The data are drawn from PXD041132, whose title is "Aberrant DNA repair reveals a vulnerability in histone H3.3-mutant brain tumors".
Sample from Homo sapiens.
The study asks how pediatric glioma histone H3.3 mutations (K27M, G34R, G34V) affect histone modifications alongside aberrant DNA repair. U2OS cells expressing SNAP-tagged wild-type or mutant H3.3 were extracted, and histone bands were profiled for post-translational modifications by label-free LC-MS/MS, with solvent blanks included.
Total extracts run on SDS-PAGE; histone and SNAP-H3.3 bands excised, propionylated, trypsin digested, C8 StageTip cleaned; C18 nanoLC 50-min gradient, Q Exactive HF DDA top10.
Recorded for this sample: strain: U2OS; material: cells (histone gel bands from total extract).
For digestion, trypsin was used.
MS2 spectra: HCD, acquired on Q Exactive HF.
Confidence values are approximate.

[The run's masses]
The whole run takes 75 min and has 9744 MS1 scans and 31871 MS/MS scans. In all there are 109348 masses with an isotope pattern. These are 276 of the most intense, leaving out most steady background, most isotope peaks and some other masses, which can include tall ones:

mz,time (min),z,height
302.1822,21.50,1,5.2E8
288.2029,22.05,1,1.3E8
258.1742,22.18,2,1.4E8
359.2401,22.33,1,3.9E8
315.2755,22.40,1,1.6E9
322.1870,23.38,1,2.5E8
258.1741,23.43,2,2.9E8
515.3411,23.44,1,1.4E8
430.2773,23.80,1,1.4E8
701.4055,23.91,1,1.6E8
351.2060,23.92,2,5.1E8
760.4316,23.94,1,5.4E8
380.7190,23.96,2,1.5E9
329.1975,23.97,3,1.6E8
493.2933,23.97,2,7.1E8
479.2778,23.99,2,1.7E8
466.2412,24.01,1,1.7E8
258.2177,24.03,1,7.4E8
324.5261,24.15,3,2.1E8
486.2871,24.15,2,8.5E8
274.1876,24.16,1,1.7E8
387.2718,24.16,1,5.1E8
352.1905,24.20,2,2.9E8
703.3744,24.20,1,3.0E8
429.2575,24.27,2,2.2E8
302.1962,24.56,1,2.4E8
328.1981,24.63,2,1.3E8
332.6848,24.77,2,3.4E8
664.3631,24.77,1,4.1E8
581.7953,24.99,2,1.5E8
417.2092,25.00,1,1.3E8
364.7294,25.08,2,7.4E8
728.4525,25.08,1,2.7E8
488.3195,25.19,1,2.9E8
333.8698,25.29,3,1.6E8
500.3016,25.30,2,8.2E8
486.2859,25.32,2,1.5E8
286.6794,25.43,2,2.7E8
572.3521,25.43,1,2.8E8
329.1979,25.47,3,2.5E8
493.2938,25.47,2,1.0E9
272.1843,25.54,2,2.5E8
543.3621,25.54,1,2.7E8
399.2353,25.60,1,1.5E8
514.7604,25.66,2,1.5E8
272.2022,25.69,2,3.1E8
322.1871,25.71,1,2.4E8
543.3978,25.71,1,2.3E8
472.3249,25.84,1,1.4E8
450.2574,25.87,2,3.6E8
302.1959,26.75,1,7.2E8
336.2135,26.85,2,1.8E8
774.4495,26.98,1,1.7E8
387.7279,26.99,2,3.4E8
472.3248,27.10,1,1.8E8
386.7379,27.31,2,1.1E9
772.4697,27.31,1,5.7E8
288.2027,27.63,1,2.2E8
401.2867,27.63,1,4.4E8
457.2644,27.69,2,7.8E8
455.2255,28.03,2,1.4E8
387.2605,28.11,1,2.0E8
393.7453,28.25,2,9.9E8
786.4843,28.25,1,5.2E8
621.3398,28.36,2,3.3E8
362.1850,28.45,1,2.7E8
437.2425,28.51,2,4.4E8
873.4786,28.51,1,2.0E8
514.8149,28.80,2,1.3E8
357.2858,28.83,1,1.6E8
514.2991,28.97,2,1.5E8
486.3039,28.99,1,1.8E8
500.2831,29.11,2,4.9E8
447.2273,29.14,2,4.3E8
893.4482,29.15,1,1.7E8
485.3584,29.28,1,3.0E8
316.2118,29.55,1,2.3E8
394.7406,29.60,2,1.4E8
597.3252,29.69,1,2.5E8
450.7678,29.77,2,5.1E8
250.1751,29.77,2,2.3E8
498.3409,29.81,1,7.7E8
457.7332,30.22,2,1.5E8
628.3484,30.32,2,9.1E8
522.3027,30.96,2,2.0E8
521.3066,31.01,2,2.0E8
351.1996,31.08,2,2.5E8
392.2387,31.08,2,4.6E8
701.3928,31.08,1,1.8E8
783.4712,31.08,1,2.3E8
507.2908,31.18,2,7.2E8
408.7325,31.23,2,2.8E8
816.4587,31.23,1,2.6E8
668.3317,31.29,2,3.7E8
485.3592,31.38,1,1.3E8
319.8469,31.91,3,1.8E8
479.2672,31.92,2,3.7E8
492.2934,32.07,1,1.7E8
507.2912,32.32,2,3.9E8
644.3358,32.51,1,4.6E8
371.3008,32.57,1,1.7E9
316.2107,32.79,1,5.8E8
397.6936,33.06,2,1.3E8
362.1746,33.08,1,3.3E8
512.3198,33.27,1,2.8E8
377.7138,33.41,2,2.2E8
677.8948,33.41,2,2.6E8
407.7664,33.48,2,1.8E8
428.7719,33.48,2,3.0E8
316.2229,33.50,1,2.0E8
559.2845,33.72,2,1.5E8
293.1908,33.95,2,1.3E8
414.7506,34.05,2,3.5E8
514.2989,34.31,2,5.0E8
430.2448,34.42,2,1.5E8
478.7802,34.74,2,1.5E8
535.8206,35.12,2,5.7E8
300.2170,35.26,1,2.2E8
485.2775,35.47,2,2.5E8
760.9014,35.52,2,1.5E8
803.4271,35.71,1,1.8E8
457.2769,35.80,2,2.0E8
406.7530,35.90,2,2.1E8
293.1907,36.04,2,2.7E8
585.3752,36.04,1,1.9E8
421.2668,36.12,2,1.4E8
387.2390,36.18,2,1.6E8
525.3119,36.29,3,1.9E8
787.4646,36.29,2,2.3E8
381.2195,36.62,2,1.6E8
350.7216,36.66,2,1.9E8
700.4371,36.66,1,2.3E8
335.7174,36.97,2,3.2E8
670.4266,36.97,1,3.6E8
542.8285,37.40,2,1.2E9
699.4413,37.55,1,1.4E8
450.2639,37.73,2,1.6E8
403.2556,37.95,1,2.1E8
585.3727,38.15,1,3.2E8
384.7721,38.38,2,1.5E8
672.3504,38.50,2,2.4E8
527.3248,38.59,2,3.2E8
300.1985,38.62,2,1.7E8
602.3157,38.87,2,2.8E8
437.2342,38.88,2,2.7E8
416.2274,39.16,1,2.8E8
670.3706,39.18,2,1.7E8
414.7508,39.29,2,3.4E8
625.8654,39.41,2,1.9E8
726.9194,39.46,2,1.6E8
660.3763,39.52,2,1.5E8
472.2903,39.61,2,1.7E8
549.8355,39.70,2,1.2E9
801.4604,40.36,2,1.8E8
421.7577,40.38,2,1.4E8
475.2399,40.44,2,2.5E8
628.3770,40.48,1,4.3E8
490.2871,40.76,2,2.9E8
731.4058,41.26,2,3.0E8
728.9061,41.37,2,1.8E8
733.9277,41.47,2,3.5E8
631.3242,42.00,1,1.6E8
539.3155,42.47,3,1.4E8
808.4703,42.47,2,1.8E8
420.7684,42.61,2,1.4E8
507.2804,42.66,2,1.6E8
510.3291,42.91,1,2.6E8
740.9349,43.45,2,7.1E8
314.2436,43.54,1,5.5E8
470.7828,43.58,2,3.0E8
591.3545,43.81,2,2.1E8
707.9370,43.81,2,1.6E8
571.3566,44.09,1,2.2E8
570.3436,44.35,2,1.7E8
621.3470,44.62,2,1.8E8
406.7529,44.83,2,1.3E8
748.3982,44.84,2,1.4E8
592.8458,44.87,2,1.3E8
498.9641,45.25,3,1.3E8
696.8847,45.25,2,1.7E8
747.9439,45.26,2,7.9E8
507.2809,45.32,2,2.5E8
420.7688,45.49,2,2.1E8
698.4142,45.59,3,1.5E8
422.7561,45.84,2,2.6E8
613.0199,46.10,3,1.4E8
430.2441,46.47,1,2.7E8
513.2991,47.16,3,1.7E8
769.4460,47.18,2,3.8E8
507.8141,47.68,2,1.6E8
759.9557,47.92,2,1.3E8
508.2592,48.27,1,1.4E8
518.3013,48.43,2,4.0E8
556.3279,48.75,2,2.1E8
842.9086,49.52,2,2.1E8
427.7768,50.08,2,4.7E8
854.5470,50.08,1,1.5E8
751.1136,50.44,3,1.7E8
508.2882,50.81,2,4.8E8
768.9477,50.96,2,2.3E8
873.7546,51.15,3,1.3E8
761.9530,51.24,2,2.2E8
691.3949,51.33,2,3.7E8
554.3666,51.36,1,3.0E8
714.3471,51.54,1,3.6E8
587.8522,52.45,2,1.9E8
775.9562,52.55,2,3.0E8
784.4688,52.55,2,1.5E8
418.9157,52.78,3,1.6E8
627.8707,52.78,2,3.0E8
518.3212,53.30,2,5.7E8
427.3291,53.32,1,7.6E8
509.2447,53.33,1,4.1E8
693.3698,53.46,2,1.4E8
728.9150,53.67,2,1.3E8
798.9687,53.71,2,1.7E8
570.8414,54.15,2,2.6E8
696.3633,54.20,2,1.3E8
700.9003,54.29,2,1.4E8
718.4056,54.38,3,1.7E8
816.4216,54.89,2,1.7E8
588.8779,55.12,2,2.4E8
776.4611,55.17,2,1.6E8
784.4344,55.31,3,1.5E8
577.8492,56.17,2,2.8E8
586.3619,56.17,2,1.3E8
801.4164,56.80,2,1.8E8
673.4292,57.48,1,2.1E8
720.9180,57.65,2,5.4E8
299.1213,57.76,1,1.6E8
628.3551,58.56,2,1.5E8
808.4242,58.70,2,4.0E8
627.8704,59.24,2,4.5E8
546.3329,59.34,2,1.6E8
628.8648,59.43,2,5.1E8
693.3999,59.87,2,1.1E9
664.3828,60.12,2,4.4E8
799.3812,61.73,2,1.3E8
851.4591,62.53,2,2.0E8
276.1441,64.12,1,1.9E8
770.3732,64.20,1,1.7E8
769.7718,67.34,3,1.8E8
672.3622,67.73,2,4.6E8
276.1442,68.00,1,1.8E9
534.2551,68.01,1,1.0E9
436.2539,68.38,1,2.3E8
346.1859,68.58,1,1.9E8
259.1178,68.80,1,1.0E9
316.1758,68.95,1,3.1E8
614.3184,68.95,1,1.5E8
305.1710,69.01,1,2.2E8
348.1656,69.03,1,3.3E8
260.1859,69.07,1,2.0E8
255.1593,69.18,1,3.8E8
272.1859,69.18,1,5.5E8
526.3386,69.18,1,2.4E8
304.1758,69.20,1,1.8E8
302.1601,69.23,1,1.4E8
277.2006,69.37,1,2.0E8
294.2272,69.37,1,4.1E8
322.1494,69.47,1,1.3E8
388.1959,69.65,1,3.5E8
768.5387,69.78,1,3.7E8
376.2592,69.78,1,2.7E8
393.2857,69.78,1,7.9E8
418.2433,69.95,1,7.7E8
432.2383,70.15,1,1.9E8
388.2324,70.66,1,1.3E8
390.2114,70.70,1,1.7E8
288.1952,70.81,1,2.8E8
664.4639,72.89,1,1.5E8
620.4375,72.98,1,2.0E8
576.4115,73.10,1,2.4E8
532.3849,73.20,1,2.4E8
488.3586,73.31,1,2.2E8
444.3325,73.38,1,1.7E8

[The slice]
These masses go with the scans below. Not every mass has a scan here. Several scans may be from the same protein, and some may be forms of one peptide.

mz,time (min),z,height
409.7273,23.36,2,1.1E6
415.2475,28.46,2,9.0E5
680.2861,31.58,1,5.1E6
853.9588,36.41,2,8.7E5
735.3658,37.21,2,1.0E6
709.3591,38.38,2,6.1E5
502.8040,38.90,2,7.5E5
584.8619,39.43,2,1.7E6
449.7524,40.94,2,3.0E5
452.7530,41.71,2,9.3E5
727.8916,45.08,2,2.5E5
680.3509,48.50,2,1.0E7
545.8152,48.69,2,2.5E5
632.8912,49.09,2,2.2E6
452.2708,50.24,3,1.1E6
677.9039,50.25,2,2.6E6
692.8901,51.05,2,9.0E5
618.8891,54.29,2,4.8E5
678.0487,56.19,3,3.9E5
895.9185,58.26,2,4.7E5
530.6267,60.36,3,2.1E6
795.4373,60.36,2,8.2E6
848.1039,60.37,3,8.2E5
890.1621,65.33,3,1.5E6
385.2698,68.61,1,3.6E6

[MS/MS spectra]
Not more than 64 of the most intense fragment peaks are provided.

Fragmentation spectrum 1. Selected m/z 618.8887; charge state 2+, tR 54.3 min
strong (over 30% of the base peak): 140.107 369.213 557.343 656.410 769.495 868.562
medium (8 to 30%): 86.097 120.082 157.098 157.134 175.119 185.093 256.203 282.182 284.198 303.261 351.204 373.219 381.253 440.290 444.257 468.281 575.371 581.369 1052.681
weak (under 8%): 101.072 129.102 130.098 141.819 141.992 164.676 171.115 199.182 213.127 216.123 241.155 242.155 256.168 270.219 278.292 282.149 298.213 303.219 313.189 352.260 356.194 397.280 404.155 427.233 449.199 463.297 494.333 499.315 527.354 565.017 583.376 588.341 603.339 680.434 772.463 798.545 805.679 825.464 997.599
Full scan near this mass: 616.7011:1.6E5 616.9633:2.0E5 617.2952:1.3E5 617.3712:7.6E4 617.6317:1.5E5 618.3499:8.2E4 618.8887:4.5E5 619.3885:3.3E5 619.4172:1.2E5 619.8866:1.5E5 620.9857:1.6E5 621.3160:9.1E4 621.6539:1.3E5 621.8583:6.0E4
Peak annotations: y1 +R = 175.119; y3 +PT = 373.219; y4 +A = 444.257; y5 +L = 557.343; y6 +V = 656.410; y7 +L = 769.495; y8 +V = 868.562; y9 +K[Propionyl] = 1052.681; y10^2+ +P = 575.371; b2 +SP = 185.093; b3 +K[Propionyl] = 369.213; b4 +V = 468.281; b5 +L = 581.369; b6 +V = 680.434; y3-NH3 = 356.194; y4-NH3 = 427.233; b3-H2O = 351.204; b5-H2O^2+ = 282.182; a2 = 157.098; a4 = 440.290; internal-K[Propionyl]V-CO = 256.203; internal-K[Propionyl]V = 284.198; internal-PK[Propionyl]V = 381.253; internal-K[Propionyl]VL = 397.280; internal-PK[Propionyl]VL = 494.333; imm L/I = 86.097
Best hit: SPK[Propionyl]VLVLAPTR
Conf.: fairly high
Protein: ATP-dependent RNA helicase DDX50 (DDX50, Q9BQ39)

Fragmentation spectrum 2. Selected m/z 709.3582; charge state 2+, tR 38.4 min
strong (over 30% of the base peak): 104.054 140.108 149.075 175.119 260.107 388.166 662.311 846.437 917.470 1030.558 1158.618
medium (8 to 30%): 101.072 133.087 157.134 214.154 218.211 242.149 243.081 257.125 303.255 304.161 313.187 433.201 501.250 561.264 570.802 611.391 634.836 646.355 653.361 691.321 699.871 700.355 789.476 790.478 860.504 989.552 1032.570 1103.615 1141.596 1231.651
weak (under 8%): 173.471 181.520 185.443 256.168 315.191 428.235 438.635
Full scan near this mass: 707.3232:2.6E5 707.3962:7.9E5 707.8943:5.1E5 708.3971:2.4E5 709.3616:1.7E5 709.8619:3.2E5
Peak annotations: y1 +R = 175.119; y2 +E = 304.161; y3 +E = 433.201; y4 +Q = 561.264; y5 +T = 662.311; y6 +K[Propionyl] = 846.437; y7 +A = 917.470; y8 +L = 1030.558; y9 +Q = 1158.618; b2 +MQ = 260.107; b3 +Q = 388.166; b4 +L = 501.250; y9-NH3 = 1141.596; y9-H2O^2+ = 570.802; y10-H2O^2+ = 634.836; b2-NH3 = 243.081; prec-H2O^2+ = 700.355; internal-QL-CO = 214.154; internal-QL = 242.149; internal-AK[Propionyl] = 256.168; internal-QQ = 257.125; internal-QLA = 313.187; imm Q = 101.072; imm M = 104.054
Best hit: MQQLAK[Propionyl]TQEER
Conf.: fairly high
Protein: Heat shock protein 75 kDa, mitochondrial (TRAP1, Q12931)

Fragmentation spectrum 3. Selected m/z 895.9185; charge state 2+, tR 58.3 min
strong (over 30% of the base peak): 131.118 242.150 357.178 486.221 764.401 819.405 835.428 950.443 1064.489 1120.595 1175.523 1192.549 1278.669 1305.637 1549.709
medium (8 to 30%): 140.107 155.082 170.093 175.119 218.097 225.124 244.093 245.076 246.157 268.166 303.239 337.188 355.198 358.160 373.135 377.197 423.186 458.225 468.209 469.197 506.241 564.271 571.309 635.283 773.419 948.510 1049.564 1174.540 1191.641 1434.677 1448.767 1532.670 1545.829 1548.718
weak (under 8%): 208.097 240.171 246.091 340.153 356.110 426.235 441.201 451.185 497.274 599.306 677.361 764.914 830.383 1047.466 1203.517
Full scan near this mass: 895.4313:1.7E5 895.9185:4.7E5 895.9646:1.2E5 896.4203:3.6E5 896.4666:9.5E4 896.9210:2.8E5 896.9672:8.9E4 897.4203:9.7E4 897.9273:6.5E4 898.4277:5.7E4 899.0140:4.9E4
Peak annotations: y1 +R = 175.119; y2 +A = 246.157; y3 +M = 377.197; y4 +E = 506.241; y5 +E = 635.283; y6 +K[Propionyl] = 819.405; y7 +M = 950.443; y8 +N = 1064.489; y9 +Q = 1192.549; y10 +I = 1305.637; y11 +E = 1434.677; y12 +D = 1549.709; b2 +LQ = 242.150; b3 +D = 357.178; b4 +E = 486.221; b5 +I = 599.306; y8-NH3 = 1047.466; y9-H2O = 1174.540; y9-NH3 = 1175.523; y12-NH3 = 1532.670; y13-H2O^2+ = 830.383; b2-NH3 = 225.124; b3-NH3 = 340.153; b4-H2O = 468.209; b4-NH3 = 469.197; a4 = 458.225; a5 = 571.309; internal-NM-CO = 218.097; internal-QD = 244.093; internal-DE = 245.076; internal-NM = 246.091; internal-DEI = 358.160; internal-QDE = 373.135
Best hit: LQDEIQNMK[Propionyl]EEMAR
Conf.: fairly high
Protein: Vimentin (VIM, P08670)

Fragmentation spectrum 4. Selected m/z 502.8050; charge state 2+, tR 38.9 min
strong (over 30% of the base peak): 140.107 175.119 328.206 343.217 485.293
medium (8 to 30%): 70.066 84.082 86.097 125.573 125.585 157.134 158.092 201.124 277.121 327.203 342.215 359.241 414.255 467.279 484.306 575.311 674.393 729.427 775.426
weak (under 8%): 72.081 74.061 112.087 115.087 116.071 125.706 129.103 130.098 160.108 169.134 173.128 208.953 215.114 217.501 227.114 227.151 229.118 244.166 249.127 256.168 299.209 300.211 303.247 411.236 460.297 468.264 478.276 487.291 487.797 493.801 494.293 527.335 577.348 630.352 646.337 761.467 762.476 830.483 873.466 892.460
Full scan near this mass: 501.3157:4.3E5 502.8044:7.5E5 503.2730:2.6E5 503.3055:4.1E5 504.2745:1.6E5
Peak annotations: y1 +R = 175.119; y4 +FVG = 478.276; y5 +V = 577.348; y6 +K[Propionyl] = 761.467; b4 = 527.335; b5 +F = 674.393; b7 +VG = 830.483; y1-NH3 = 158.092; y2-NH3 = 215.114; b2-NH3 = 227.114; b3-NH3 = 411.236; prec-H2O^2+ = 493.801; prec-NH3^2+ = 494.293; imm V = 72.081; imm R-NH3 = 112.087
Best hit: SRK[Propionyl]VFVGR
Conf.: fairly high
Protein: TAR DNA-binding protein 43 (TARDBP, Q13148)

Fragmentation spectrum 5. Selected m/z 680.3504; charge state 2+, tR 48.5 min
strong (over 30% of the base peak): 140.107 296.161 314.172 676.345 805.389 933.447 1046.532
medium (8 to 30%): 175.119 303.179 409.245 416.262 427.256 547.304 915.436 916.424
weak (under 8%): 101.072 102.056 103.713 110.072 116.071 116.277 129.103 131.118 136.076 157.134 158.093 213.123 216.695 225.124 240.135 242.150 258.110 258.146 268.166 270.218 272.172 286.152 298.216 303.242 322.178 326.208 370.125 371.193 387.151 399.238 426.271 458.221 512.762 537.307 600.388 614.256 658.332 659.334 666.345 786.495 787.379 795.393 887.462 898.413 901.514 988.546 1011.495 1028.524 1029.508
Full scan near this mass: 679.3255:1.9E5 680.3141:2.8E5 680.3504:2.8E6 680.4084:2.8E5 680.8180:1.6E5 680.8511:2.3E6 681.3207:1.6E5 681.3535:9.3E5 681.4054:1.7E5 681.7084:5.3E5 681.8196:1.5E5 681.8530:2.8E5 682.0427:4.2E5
Peak annotations: y1 +R = 175.119; y2 +Q = 303.179; y3 +L = 416.262; y4 +M = 547.304; y5 +E = 676.345; y6 +E = 805.389; y7 +Q = 933.447; y8 +L = 1046.532; b2 +EK[Propionyl] = 314.172; b3 +L = 427.256; y1-NH3 = 158.093; y2-NH3 = 286.152; y3-NH3 = 399.238; y5-H2O = 658.332; y6-H2O = 787.379; y7-H2O = 915.436; y7-NH3 = 916.424; y7-H2O^2+ = 458.221; y8-H2O = 1028.524; y8-NH3 = 1029.508; b2-H2O = 296.161; b3-H2O = 409.245; b4-H2O = 537.307; b5-H2O = 666.345; b6-H2O = 795.393; a1 = 102.056; internal-LQ = 242.150; internal-QE = 258.110; internal-K[Propionyl]L-CO = 270.218; internal-K[Propionyl]L = 298.216; internal-LQE = 371.193; internal-QEE = 387.151; internal-K[Propionyl]LQ = 426.271; imm Q = 101.072
Best hit: EK[Propionyl]LQEEMLQR
Conf.: fairly high
Protein: Vimentin (VIM, P08670)

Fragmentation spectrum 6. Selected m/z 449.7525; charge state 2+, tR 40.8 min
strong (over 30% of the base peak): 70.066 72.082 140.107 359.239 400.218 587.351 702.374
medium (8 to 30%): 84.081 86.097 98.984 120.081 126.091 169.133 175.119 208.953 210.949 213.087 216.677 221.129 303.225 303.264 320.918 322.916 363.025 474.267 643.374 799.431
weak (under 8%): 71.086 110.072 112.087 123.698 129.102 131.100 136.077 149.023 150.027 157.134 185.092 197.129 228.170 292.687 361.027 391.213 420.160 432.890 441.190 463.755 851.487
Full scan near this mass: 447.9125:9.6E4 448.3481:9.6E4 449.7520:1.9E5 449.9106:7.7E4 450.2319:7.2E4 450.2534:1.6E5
Peak annotations: y1 +R = 175.119; y2 +K[Propionyl] = 359.239; y3 +D = 474.267; y4 +L = 587.351; y5 +D = 702.374; y6 +P = 799.431; y6^2+ = 400.218; b2 +VP = 197.129; y6-H2O^2+ = 391.213; a2 = 169.133; internal-PD-CO = 185.092; internal-PD = 213.087; imm P = 70.066; imm V = 72.082; imm L/I = 86.097; imm R-NH3 = 112.087
Best hit: VPDLDK[Propionyl]R
Conf.: fairly high
Protein: Gamma-aminobutyric acid receptor-associated protein-like 1 (GABARAPL1, Q9H0R8)

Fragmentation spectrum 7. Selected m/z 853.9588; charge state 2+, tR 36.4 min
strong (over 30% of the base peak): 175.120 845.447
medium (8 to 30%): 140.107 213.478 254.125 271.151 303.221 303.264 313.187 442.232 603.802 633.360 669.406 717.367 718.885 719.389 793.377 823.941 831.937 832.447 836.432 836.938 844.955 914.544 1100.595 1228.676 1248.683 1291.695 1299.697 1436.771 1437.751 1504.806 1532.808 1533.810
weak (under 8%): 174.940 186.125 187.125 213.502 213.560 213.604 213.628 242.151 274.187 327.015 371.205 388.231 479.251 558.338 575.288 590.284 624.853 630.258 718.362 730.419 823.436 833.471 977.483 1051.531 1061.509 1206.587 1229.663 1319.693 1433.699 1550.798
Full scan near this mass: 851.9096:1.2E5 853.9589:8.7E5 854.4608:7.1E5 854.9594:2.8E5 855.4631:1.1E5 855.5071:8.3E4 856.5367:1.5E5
Peak annotations: y1 +R = 175.120; y2 +V = 274.187; y3 +N = 388.231; y5 +GI = 558.338; y7 +TA = 730.419; y8 +K[Propionyl] = 914.544; y10 +GE = 1100.595; y11 +Q = 1228.676; y12 +A = 1299.697; y13 +H = 1436.771; y13^2+ = 718.885; b2 +NR = 271.151; b4 +HA = 479.251; b7 +QGE = 793.377; b8 +K[Propionyl] = 977.483; b10^2+ +TA = 575.288; b11 +G = 1206.587; b11^2+ = 603.802; b12 +I = 1319.693; b13 +N = 1433.699; b13^2+ = 717.367; b14 +V = 1532.808; y3-NH3 = 371.205; b2-NH3 = 254.125; b5-NH3 = 590.284; b9-NH3 = 1061.509; a12 = 1291.695; a14 = 1504.806; prec-H2O^2+ = 844.955; prec-NH3^2+ = 845.447; internal-AGI = 242.151; y13^2+ isotope = 719.389; b14 isotope = 1533.810
Best hit: NRHAQGEK[Propionyl]TAGINVR
Conf.: fairly high
Protein: T-complex protein 1 subunit delta (CCT4, P50991)

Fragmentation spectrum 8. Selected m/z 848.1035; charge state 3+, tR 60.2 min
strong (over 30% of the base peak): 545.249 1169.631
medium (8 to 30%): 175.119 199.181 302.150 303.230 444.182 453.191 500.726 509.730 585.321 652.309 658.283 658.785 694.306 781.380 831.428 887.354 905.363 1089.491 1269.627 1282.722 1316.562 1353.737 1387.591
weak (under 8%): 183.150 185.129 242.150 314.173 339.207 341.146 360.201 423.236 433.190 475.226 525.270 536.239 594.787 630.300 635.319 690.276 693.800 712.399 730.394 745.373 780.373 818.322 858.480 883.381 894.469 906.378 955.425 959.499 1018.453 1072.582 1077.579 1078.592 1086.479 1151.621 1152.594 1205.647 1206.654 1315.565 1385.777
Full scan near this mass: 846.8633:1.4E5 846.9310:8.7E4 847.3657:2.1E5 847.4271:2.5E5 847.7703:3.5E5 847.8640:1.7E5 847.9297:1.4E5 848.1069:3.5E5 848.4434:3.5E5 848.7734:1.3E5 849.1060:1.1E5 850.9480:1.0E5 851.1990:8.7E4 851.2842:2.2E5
Peak annotations: y1 +R = 175.119; y3 +AN = 360.201; y4 +D = 475.226; y6 +K[Propionyl]A = 730.394; y7 +T = 831.428; y8 +Q = 959.499; y9 +L = 1072.582; y10 +P = 1169.631; y10^2+ = 585.321; y11 +L = 1282.722; y12 +A = 1353.737; b7 = 690.276; b8 +Q = 818.322; b9 +S = 905.363; b10 +L = 1018.453; b11 +A = 1089.491; y10-H2O = 1151.621; y10-NH3 = 1152.594; b9-H2O = 887.354; internal-LA = 185.129; internal-LQ = 242.150
Best hit: M[Oxidation]PSESAAQSLAVALPLQTK[Propionyl]ADANR isolated at M+1
Conf.: fairly high
Protein: Pleiotropic regulator 1 (PLRG1, O43660)

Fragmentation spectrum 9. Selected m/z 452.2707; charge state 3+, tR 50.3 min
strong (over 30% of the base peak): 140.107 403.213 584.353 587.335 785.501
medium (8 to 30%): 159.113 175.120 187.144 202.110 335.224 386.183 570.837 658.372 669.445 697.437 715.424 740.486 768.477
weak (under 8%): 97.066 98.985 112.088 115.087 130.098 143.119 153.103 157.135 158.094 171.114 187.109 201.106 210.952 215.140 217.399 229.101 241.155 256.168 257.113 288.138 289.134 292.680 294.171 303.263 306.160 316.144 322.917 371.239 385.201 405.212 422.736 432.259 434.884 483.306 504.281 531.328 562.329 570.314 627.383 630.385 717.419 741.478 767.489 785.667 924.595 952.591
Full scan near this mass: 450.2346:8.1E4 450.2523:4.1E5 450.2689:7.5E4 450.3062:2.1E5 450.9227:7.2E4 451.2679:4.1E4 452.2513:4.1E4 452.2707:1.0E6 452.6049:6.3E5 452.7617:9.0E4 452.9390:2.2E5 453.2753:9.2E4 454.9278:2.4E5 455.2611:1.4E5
Peak annotations: y1 +R = 175.120; y2 +M = 306.160; y3 +P = 403.213; y3^2+ = 202.110; y4 +K[Propionyl] = 587.335; y4^2+ = 294.171; y5 +A = 658.372; y9^2+ = 570.837; y10^2+ +I = 627.383; b2 +TI = 215.140; b3 +R = 371.239; b5 +VN = 584.353; b5^2+ = 292.680; b6 +L = 697.437; b7 +A = 768.477; b8 +K[Propionyl] = 952.591; y1-NH3 = 158.094; y2-NH3 = 289.134; y3-H2O = 385.201; y3-NH3 = 386.183; y4-NH3 = 570.314; y9-NH3^2+ = 562.329; a2 = 187.144; a6 = 669.445; a8 = 924.595; internal-PM-CO = 201.106; internal-PM = 229.101; internal-AK[Propionyl] = 256.168; internal-IRVN = 483.306; imm R-NH3 = 112.088
Best hit: TIRVNLAK[Propionyl]PMR
Conf.: fairly high
Protein: Peptidyl-prolyl cis-trans isomerase E (PPIE, Q9UNP9)

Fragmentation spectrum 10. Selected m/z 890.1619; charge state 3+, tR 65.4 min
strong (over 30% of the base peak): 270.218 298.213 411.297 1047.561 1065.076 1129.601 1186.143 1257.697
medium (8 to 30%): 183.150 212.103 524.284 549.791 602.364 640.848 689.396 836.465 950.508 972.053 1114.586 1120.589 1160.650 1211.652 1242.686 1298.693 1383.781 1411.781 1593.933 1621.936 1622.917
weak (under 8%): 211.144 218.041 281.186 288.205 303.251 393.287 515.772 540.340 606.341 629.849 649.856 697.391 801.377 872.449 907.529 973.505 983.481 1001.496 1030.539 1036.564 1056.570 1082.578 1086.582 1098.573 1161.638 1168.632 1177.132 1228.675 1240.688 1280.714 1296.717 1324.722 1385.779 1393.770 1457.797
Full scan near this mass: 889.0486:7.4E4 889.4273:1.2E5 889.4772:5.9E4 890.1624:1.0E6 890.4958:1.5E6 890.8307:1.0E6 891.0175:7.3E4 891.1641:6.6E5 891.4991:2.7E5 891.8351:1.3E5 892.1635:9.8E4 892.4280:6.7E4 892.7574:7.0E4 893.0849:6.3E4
Peak annotations: y2 +LR = 288.205; y5 +SLN = 602.364; y6 +S = 689.396; y7 +F = 836.465; y8 +N = 950.508; y9 +P = 1047.561; y9^2+ = 524.284; y10 +L = 1160.650; y11 +P = 1257.697; y13 +SL = 1457.797; y16^2+ +SRI = 907.529; y17^2+ +E = 972.053; y18^2+ +E = 1036.564; y19^2+ +G = 1065.076; y20^2+ +E = 1129.601; y21^2+ +L = 1186.143; y22^2+ +L = 1242.686; b2 +K[Propionyl]L = 298.213; b3 +L = 411.297; b4 +E = 540.340; b9 = 1098.573; b9^2+ = 549.791; b10 +I = 1211.652; b10^2+ = 606.341; b11 +S = 1298.693; b11^2+ = 649.856; b12 +L = 1411.781; b14 +PL = 1621.936; y9-NH3 = 1030.539; y9-NH3^2+ = 515.772; y11-NH3 = 1240.688; y19-NH3^2+ = 1056.570; y20-H2O^2+ = 1120.589; y21-H2O^2+ = 1177.132; b2-NH3 = 281.186; b3-H2O = 393.287; b11-H2O^2+ = 640.848; b12-H2O = 1393.770; b12-H2O^2+ = 697.391; a2 = 270.218; a12 = 1383.781; a14 = 1593.933; internal-LP-CO = 183.150; internal-LP = 211.144; internal-PN = 212.103
Best hit: K[Propionyl]LLEGEESRISLPLPNFSSLNLR
Conf.: fairly high
Protein: Vimentin (VIM, P08670)

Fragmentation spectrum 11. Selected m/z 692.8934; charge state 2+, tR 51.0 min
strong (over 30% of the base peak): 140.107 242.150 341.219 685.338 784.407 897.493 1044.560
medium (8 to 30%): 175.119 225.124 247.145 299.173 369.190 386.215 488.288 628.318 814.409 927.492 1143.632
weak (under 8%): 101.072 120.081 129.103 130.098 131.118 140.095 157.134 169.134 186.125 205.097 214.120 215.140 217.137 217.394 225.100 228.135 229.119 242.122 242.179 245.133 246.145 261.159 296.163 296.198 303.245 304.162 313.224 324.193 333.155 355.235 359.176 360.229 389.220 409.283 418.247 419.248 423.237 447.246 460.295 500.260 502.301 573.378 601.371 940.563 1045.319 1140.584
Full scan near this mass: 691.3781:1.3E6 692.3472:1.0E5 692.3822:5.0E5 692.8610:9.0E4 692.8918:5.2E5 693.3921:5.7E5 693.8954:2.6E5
Peak annotations: y1 +R = 175.119; y3 +PN = 386.215; y4 +N = 500.260; y6 +GA = 628.318; y7 +G = 685.338; y8 +V = 784.407; y9 +I = 897.493; y10 +F = 1044.560; y11 +V = 1143.632; b2 +GK[Propionyl] = 242.150; b3 +V = 341.219; b4 +F = 488.288; b5 +I = 601.371; y3-NH3 = 369.190; b2-NH3 = 225.124; b3-NH3 = 324.193; a3 = 313.224; a4 = 460.295; a5 = 573.378; internal-VGG = 214.120; internal-VF = 247.145; internal-FI = 261.159; internal-VFI = 360.229; imm F = 120.081
Best hit: GK[Propionyl]VFIVGGANPNR
Conf.: fairly high
Protein: Rab9 effector protein with kelch motifs (RABEPK, Q7Z6M1)

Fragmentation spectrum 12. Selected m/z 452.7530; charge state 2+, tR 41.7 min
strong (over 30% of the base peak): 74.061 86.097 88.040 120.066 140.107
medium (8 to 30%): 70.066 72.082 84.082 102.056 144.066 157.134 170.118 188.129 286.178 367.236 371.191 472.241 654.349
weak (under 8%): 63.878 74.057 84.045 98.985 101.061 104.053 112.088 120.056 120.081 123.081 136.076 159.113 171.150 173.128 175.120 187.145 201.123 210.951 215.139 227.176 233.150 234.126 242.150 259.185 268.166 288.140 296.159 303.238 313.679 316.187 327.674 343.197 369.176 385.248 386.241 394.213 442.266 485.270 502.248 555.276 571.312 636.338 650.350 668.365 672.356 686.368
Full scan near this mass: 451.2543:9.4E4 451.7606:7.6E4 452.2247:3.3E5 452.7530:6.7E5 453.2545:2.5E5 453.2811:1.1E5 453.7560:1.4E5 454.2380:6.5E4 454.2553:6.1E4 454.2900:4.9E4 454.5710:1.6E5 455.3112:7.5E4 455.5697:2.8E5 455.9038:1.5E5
Peak annotations: y1 +T = 120.066; y2 +L = 233.150; b2 +VT = 201.123; b3 +K[Propionyl] = 385.248; b4 +G = 442.266; b5 +E = 571.312; b6 +T = 672.356; y1-H2O = 102.056; y2-H2O = 215.139; y3-H2O = 316.187; y5-H2O = 502.248; y6-H2O = 686.368; y7-H2O^2+ = 394.213; b3-H2O = 367.236; b6-H2O = 654.349; b6-H2O^2+ = 327.674; a2 = 173.128; internal-K[Propionyl]G = 242.150; internal-TK[Propionyl]-H2O = 268.166; internal-TK[Propionyl] = 286.178; internal-TK[Propionyl]G = 343.197; internal-K[Propionyl]GE = 371.191; internal-TK[Propionyl]GE = 472.241; imm V = 72.082; imm T = 74.061; imm E-H2O = 84.045; imm L/I = 86.097
Best hit: VTK[Propionyl]GETLT
Conf.: fairly high
Protein: Protein BRICK1 (BRK1, Q8WUW1)

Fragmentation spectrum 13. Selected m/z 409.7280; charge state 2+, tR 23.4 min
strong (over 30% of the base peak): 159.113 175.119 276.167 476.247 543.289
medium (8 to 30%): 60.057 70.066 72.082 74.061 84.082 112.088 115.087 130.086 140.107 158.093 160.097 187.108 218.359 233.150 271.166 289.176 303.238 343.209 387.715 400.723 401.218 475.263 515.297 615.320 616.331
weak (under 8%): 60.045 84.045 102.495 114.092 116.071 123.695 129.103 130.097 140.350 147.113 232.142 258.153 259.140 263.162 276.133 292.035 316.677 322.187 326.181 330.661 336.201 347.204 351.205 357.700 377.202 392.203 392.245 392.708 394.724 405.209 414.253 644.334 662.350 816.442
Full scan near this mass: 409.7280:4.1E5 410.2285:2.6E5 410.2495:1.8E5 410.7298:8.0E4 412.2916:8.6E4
Peak annotations: y1 +R = 175.119; y2 +T = 276.167; y3 +E = 405.209; y4 +A = 476.247; y5^2+ +R = 316.677; b2 +SV = 187.108; b3 +R = 343.209; b5 +AE = 543.289; b6 +T = 644.334; y1-NH3 = 158.093; y2-H2O = 258.153; y2-NH3 = 259.140; y5-NH3 = 615.320; y6-NH3^2+ = 357.700; b3-NH3 = 326.181; a1 = 60.045; a2 = 159.113; a5 = 515.297; prec-H2O^2+ = 400.723; prec-NH3^2+ = 401.218; imm V = 72.082; imm T = 74.061; imm E-H2O = 84.045; imm R-NH3 = 112.088
Best hit: SVRAETR
Conf.: fairly high
Protein: B-cell CLL/lymphoma 7 protein family member A (BCL7A, Q4VC05) (or a close relative)

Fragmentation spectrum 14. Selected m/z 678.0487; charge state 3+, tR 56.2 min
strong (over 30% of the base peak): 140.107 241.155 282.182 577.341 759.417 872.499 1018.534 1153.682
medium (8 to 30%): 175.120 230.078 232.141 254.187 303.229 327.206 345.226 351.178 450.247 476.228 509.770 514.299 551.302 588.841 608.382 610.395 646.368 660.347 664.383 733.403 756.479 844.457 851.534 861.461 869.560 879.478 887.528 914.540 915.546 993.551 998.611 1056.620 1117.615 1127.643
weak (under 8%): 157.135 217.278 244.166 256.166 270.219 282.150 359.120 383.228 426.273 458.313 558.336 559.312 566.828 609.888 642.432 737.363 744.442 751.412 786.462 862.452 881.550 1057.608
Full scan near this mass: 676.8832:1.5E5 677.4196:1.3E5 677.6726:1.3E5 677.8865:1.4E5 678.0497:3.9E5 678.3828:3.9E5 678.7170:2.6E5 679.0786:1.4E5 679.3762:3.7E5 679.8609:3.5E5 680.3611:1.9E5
Peak annotations: y1 +R = 175.120; y3 +WD = 476.228; y4 +K[Propionyl] = 660.347; y5 +V = 759.417; y6 +I = 872.499; y7 +K[Propionyl] = 1056.620; y8 +P = 1153.682; y8^2+ = 577.341; b3 +VNH = 351.178; b4 +V = 450.247; b5 +T = 551.302; b6 +L = 664.383; b7 +S = 751.412; b8 +Q = 879.478; b6-H2O = 646.368; b7-H2O = 733.403; b8-H2O = 861.461; b8-NH3 = 862.452
Best hit: VNHVTLSQPK[Propionyl]IVK[Propionyl]WDR
Conf.: fairly high
Protein: Beta-2-microglobulin (B2M, P61769)

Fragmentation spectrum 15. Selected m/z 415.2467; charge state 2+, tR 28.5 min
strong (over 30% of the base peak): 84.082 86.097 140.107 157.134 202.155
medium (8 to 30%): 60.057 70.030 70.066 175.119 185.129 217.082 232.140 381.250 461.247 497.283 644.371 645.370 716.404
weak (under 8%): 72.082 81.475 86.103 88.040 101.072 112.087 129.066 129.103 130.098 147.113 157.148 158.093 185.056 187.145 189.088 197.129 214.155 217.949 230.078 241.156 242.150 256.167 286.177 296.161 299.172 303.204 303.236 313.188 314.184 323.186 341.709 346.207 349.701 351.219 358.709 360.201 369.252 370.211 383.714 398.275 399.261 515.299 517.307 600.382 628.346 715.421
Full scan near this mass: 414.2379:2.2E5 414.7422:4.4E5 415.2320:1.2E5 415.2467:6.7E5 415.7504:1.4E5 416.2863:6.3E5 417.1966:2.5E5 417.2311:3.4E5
Peak annotations: y1 +R = 175.119; y2 +G = 232.140; y3 +Q = 360.201; y4 +T = 461.247; y5 +K[Propionyl] = 645.370; y5^2+ = 323.186; y6 +A = 716.404; y6^2+ = 358.709; b2 +IA = 185.129; b3 +K[Propionyl] = 369.252; y1-NH3 = 158.093; y5-NH3 = 628.346; y5-H2O^2+ = 314.184; y6-H2O^2+ = 349.701; a2 = 157.134; imm L/I = 86.097; imm Q = 101.072; imm R-NH3 = 112.087
Best hit: IAK[Propionyl]TQGR
Conf.: fairly high
Protein: General transcription factor IIF subunit 2 (GTF2F2, P13984)

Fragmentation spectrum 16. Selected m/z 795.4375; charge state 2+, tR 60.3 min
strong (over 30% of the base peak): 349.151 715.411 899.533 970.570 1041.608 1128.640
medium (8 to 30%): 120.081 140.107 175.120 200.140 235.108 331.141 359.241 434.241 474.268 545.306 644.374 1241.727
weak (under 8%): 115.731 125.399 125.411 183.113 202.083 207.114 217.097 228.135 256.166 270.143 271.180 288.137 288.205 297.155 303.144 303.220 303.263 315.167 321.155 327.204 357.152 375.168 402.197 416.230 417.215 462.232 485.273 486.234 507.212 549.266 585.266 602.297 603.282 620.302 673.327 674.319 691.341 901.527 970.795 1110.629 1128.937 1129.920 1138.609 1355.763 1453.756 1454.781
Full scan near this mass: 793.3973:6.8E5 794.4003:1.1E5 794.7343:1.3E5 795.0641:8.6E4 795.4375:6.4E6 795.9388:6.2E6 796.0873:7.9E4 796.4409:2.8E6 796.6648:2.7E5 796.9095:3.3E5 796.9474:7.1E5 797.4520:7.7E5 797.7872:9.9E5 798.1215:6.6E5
Peak annotations: y1 +R = 175.120; y2 +I = 288.205; y3 +A = 359.241; y4 +D = 474.268; y5 +A = 545.306; y6 +V = 644.374; y7 +A = 715.411; y8 +K[Propionyl] = 899.533; y9 +A = 970.570; y10 +A = 1041.608; y11 +S = 1128.640; y12 +I = 1241.727; y13 +N = 1355.763; b2 +FS = 235.108; b3 +N = 349.151; b4 +I = 462.232; b5 +S = 549.266; b6 +A = 620.302; b7 +A = 691.341; y2-NH3 = 271.180; y11-H2O = 1110.629; b2-H2O = 217.097; b3-H2O = 331.141; b6-H2O = 602.297; b6-NH3 = 603.282; b7-H2O = 673.327; b7-NH3 = 674.319; a2 = 207.114; a3 = 321.155; a4 = 434.241; internal-NI-CO = 200.140; internal-SN = 202.083; internal-NI = 228.135; internal-AK[Propionyl] = 256.166; internal-SNI-H2O = 297.155; internal-SNI = 315.167; internal-AAK[Propionyl] = 327.204; internal-SNIS = 402.197; imm F = 120.081
Best hit: FSNISAAK[Propionyl]AVADAIR
Conf.: fairly high
Protein: T-complex protein 1 subunit delta (CCT4, P50991)

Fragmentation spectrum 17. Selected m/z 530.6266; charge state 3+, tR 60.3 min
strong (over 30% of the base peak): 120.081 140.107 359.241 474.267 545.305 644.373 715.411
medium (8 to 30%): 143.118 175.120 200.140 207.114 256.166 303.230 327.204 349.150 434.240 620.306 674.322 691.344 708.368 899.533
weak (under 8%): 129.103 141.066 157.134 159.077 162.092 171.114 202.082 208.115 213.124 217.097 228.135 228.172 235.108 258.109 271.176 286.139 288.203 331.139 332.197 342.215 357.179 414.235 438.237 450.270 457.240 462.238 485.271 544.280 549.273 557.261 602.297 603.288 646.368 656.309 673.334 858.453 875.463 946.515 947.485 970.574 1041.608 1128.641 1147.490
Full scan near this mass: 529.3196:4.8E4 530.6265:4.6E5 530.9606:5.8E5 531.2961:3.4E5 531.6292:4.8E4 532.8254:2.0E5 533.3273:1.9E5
Same neutral mass as scan 16, in a different charge state and at about the same time. Shared peaks include scan 16's y4, y5, y6, y7, y8, y9, y10 and y11.
Peak annotations: y1 +R = 175.120; y2 +I = 288.203; y3 +A = 359.241; y4 +D = 474.267; y5 +A = 545.305; y6 +V = 644.373; y7 +A = 715.411; y8 +K[Propionyl] = 899.533; y8^2+ = 450.270; y9 +A = 970.574; y10 +A = 1041.608; y11 +S = 1128.641; b2 +FS = 235.108; b3 +N = 349.150; b4 +I = 462.238; b5 +S = 549.273; b6 +A = 620.306; b7 +A = 691.344; b8 +K[Propionyl] = 875.463; b8^2+ = 438.237; y2-NH3 = 271.176; y3-NH3 = 342.215; y4-NH3 = 457.240; b2-H2O = 217.097; b3-H2O = 331.139; b6-H2O = 602.297; b7-H2O = 673.334; b7-NH3 = 674.322; a2 = 207.114; a4 = 434.240; internal-SA-H2O = 141.066; internal-AV-CO = 143.118; internal-SA = 159.077; internal-AV = 171.114; internal-NI-CO = 200.140; internal-SN = 202.082; internal-NI = 228.135; internal-AK[Propionyl]-CO = 228.172; internal-AK[Propionyl] = 256.166; internal-ADA = 258.109; internal-VAD = 286.139; internal-AAK[Propionyl] = 327.204; internal-AVAD = 357.179; internal-SAAK[Propionyl] = 414.235; imm F = 120.081
Best hit: FSNISAAK[Propionyl]AVADAIR
Conf.: fairly high
Protein: T-complex protein 1 subunit delta (CCT4, P50991)

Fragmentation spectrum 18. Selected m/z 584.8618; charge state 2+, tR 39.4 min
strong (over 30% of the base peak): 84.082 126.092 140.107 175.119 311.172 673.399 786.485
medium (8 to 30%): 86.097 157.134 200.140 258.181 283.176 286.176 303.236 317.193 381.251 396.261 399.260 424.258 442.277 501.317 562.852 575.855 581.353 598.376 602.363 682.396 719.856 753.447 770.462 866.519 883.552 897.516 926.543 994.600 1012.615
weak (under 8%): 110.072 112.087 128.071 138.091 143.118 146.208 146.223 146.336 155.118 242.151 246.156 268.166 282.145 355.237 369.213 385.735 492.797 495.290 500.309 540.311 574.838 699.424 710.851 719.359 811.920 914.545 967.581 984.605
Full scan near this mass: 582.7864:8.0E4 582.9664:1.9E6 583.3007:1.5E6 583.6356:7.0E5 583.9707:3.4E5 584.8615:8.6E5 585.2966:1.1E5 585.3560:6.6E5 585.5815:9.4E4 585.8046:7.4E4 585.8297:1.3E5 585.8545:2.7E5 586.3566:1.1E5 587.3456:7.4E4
Peak annotations: y1 +R = 175.119; y4 +AVR = 501.317; y5 +P = 598.376; y6 +T = 699.424; y7 +A = 770.462; y7^2+ = 385.735; y8 +L = 883.552; y8^2+ = 442.277; y9 +T = 984.605; y9^2+ = 492.797; b2 +K[Propionyl]T = 286.176; b3 +L = 399.260; b9 = 994.600; y5-NH3 = 581.353; y6-NH3 = 682.396; y7-NH3 = 753.447; y8-NH3 = 866.519; y9-NH3 = 967.581; b2-H2O = 268.166; b3-H2O = 381.251; a1 = 157.134; a2 = 258.181; prec-H2O^2+ = 575.855; internal-TPAV = 369.213; imm L/I = 86.097; imm R-NH3 = 112.087
Best hit: K[Propionyl]TLATPAVRR
Conf.: low
Other contenders: [Propionyl]-KTLATPAVRR [very low]
Too few site-determining ions to place the modification firmly.
Protein: Lipoamide acyltransferase component of branched-chain alpha-keto acid dehydrogenase complex, mitochondrial (DBT, P11182)

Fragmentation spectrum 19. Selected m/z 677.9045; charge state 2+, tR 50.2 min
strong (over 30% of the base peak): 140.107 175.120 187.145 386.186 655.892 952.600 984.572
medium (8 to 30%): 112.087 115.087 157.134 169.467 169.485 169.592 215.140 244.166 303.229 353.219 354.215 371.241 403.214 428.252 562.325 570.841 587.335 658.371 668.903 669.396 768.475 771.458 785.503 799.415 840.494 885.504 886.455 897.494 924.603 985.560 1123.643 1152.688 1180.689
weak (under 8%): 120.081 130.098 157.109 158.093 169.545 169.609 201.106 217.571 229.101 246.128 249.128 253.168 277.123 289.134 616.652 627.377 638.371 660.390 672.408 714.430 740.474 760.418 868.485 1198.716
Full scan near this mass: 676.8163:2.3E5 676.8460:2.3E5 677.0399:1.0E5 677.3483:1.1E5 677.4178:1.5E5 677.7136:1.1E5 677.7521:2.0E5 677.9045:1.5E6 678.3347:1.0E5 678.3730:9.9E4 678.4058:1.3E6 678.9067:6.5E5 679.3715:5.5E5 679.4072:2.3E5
Same neutral mass as scan 9, in a different charge state and at about the same time. Recurring here: scan 9's b7, b8, y1, y3, y4, y5, y9^2+ and y10^2+.
Peak annotations: y1 +R = 175.120; y3 +PM = 403.214; y4 +K[Propionyl] = 587.335; y5 +A = 658.371; y6 +L = 771.458; y7 +N = 885.504; y8 +V = 984.572; y9^2+ +R = 570.841; y10^2+ +I = 627.377; b2 +TI = 215.140; b3 +R = 371.241; b7 = 768.475; b8 +K[Propionyl] = 952.600; b10 +PM = 1180.689; y1-H2O = 157.109; y1-NH3 = 158.093; y2-NH3 = 289.134; y3-NH3 = 386.186; y7-NH3 = 868.485; y9-NH3 = 1123.643; y9-NH3^2+ = 562.325; b3-NH3 = 354.215; a2 = 187.145; a8 = 924.603; prec-H2O^2+ = 668.903; prec-NH3^2+ = 669.396; internal-PM-CO = 201.106; internal-PM = 229.101; internal-AK[Propionyl]P = 353.219; imm R-NH3 = 112.087
Best hit: TIRVNLAK[Propionyl]PMR
Conf.: fairly high
Protein: Peptidyl-prolyl cis-trans isomerase E (PPIE, Q9UNP9)

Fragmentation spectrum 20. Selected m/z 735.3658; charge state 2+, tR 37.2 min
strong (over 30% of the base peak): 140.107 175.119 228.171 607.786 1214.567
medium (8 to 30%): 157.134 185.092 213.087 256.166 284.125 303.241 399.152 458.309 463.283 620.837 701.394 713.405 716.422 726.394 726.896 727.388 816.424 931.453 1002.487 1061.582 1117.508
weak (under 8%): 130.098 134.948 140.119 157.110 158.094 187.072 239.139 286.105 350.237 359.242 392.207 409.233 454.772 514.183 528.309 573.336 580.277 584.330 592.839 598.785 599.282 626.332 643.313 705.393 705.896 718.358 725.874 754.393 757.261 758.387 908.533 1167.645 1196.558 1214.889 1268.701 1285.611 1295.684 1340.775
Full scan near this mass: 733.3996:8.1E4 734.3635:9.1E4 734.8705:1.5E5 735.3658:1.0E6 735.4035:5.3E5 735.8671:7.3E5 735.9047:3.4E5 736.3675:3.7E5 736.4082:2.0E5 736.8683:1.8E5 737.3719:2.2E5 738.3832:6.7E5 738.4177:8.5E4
Peak annotations: y1 +R = 175.119; y2 +K[Propionyl] = 359.242; y3 +V = 458.309; y4 +D = 573.336; y5 +Q = 701.394; y6 +D = 816.424; y7 +D = 931.453; y8 +A = 1002.487; y9 +D = 1117.508; y10 +P = 1214.567; y10^2+ = 607.786; y11 +A = 1285.611; y11^2+ = 643.313; b2 +K[Propionyl]A = 256.166; y1-H2O = 157.110; y1-NH3 = 158.094; y10-H2O = 1196.558; y10-H2O^2+ = 598.785; b2-NH3 = 239.139; a1 = 157.134; a2 = 228.171; internal-PD-CO = 185.092; internal-DA = 187.072; internal-PD = 213.087; internal-APD = 284.125; internal-PDAD = 399.152; internal-PDADD = 514.183; y10-H2O^2+ isotope = 599.282
Best hit: K[Propionyl]APDADDQDVK[Propionyl]R
Conf.: fairly high
Protein: Zinc finger protein 830 (ZNF830, Q96NB3)

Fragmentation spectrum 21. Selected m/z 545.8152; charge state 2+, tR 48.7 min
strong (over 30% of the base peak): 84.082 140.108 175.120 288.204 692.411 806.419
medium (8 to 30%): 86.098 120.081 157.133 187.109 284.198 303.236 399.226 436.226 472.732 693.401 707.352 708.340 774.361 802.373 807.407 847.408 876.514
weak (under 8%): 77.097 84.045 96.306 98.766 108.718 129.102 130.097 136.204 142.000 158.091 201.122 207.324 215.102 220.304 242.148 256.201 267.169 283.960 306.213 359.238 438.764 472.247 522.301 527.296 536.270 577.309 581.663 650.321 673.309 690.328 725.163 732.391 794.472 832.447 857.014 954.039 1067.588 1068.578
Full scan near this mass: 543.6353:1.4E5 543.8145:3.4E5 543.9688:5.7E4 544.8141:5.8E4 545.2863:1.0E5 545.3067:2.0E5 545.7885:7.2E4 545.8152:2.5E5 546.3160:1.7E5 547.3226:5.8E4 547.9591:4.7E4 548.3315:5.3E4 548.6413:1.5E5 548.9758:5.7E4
Peak annotations: y1 +R = 175.120; y2 +K[Propionyl] = 359.238; y3 +Y = 522.301; y5 +GL = 692.411; y6 +K[Propionyl] = 876.514; y6^2+ = 438.764; b2 +DV = 215.102; b3 +K[Propionyl] = 399.226; b6 +GLY = 732.391; y1-NH3 = 158.091; a2 = 187.109; imm L/I = 86.098
Best hit: DVK[Propionyl]GLYK[Propionyl]R
Conf.: fairly high
Protein: Bifunctional 3'-phosphoadenosine 5'-phosphosulfate synthase 2 (PAPSS2, O95340)

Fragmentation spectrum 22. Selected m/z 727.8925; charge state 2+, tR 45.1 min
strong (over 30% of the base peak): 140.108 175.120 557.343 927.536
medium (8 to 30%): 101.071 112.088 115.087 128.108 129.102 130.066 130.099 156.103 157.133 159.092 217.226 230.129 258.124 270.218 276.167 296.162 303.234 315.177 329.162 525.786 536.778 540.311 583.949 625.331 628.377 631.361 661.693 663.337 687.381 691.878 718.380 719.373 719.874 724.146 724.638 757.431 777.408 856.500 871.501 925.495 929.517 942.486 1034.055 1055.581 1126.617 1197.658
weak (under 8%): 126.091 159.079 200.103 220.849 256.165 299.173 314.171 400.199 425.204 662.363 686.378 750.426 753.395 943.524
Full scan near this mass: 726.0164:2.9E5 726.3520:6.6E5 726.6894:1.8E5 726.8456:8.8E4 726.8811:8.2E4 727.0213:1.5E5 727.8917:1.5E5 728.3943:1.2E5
Peak annotations: y1 +R = 175.120; y2 +T = 276.167; y4 +PK[Propionyl] = 557.343; y5 +A = 628.377; y7 +EV = 856.500; y8 +A = 927.536; y9 +Q = 1055.581; y10 +A = 1126.617; y11 +A = 1197.658; b2 +WA = 258.124; b3 +A = 329.162; b4 +A = 400.199; y4-NH3 = 540.311; a2 = 230.129; prec-NH3^2+ = 719.373; internal-AQ = 200.103; imm Q = 101.071; imm R-NH3 = 112.088; imm W = 159.092; prec-NH3^2+ isotope = 719.874
Best hit: WAAAQAEVAPK[Propionyl]TR
Conf.: fairly high
Protein: Nucleosome-remodeling factor subunit BPTF (BPTF, Q12830)

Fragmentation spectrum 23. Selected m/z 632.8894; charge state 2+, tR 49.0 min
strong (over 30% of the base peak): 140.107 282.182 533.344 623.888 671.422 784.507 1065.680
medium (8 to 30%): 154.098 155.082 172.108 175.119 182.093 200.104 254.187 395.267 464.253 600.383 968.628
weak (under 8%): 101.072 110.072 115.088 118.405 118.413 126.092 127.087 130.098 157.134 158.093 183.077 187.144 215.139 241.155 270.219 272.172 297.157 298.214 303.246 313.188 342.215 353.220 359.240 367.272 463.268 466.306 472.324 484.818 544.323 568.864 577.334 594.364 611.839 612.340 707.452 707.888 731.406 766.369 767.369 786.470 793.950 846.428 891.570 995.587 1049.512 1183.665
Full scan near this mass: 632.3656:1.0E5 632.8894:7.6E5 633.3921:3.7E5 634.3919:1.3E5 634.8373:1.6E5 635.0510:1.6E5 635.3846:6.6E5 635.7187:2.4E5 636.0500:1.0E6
Peak annotations: y1 +R = 175.119; y2 +K[Propionyl] = 359.240; y3 +I = 472.324; y4 +Q = 600.383; y5 +A = 671.422; y6 +I = 784.507; y7 +K[Propionyl] = 968.628; y7^2+ = 484.818; y8 +P = 1065.680; y8^2+ = 533.344; y9^2+ +A = 568.864; b2 +QA = 200.104; b3 +P = 297.157; b5 +K[Propionyl]I = 594.364; y1-NH3 = 158.093; y2-NH3 = 342.215; b2-H2O = 182.093; b2-NH3 = 183.077; b4-H2O = 463.268; b4-NH3 = 464.253; b5-NH3 = 577.334; a1 = 101.072; a2 = 172.108; prec-H2O^2+ = 623.888; internal-PK[Propionyl]-CO = 254.187; internal-K[Propionyl]I-CO = 270.219; internal-PK[Propionyl] = 282.182; internal-K[Propionyl]I = 298.214; internal-IAQ = 313.188; internal-APK[Propionyl] = 353.220; internal-PK[Propionyl]I = 395.267; internal-APK[Propionyl]I = 466.306; internal-PK[Propionyl]IAQI = 707.452
Best hit: QAPK[Propionyl]IAQIK[Propionyl]R
Conf.: fairly high
Protein: Disks large-associated protein 4 (DLGAP4, Q9Y2H0)

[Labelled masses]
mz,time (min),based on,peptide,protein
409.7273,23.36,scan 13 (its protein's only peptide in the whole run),SVRAETR,BCL7A (or a close relative) (rests on one peptide)
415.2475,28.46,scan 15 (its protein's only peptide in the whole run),IAK[Propionyl]TQGR,GTF2F2 (rests on one peptide)
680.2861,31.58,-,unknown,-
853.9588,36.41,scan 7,NRHAQGEK[Propionyl]TAGINVR,CCT4
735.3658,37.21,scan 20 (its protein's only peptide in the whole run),K[Propionyl]APDADDQDVK[Propionyl]R,ZNF830 (rests on one peptide)
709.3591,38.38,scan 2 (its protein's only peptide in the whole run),MQQLAK[Propionyl]TQEER,TRAP1 (rests on one peptide)
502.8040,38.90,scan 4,SRK[Propionyl]VFVGR,TARDBP
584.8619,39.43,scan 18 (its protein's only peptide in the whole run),K[Propionyl]TLATPAVRR (site uncertain),DBT (rests on one peptide)
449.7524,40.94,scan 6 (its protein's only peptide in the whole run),VPDLDK[Propionyl]R,GABARAPL1 (rests on one peptide)
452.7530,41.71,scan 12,VTK[Propionyl]GETLT,BRK1
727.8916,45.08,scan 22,WAAAQAEVAPK[Propionyl]TR,BPTF
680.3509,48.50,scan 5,EK[Propionyl]LQEEMLQR,VIM
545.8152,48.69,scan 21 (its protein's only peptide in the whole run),DVK[Propionyl]GLYK[Propionyl]R,PAPSS2 (rests on one peptide)
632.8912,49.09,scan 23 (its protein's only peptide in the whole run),QAPK[Propionyl]IAQIK[Propionyl]R,DLGAP4 (rests on one peptide)
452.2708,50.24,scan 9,TIRVNLAK[Propionyl]PMR,PPIE
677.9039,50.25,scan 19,TIRVNLAK[Propionyl]PMR,PPIE
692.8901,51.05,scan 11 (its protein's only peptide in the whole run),GK[Propionyl]VFIVGGANPNR,RABEPK (rests on one peptide)
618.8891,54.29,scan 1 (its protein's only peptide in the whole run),SPK[Propionyl]VLVLAPTR,DDX50 (rests on one peptide)
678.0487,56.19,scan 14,VNHVTLSQPK[Propionyl]IVK[Propionyl]WDR,B2M
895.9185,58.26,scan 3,LQDEIQNMK[Propionyl]EEMAR,VIM
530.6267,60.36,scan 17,FSNISAAK[Propionyl]AVADAIR,CCT4
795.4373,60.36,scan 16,FSNISAAK[Propionyl]AVADAIR,CCT4
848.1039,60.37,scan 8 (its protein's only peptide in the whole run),M[Oxidation]PSESAAQSLAVALPLQTK[Propionyl]ADANR isolated at M+1,PLRG1 (rests on one peptide)
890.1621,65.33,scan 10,K[Propionyl]LLEGEESRISLPLPNFSSLNLR,VIM
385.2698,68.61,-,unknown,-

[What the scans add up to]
- Scans 3, 5 and 10: 3 peptides of Vimentin (VIM, P08670). These scans cover residues 187-196, 365-378 and 402-424 of its 466 residues.
- Scans 7, 16 and 17: 2 peptides of T-complex protein 1 subunit delta (CCT4, P50991). These scans cover residues 35-49 and 482-496 of its 539 residues.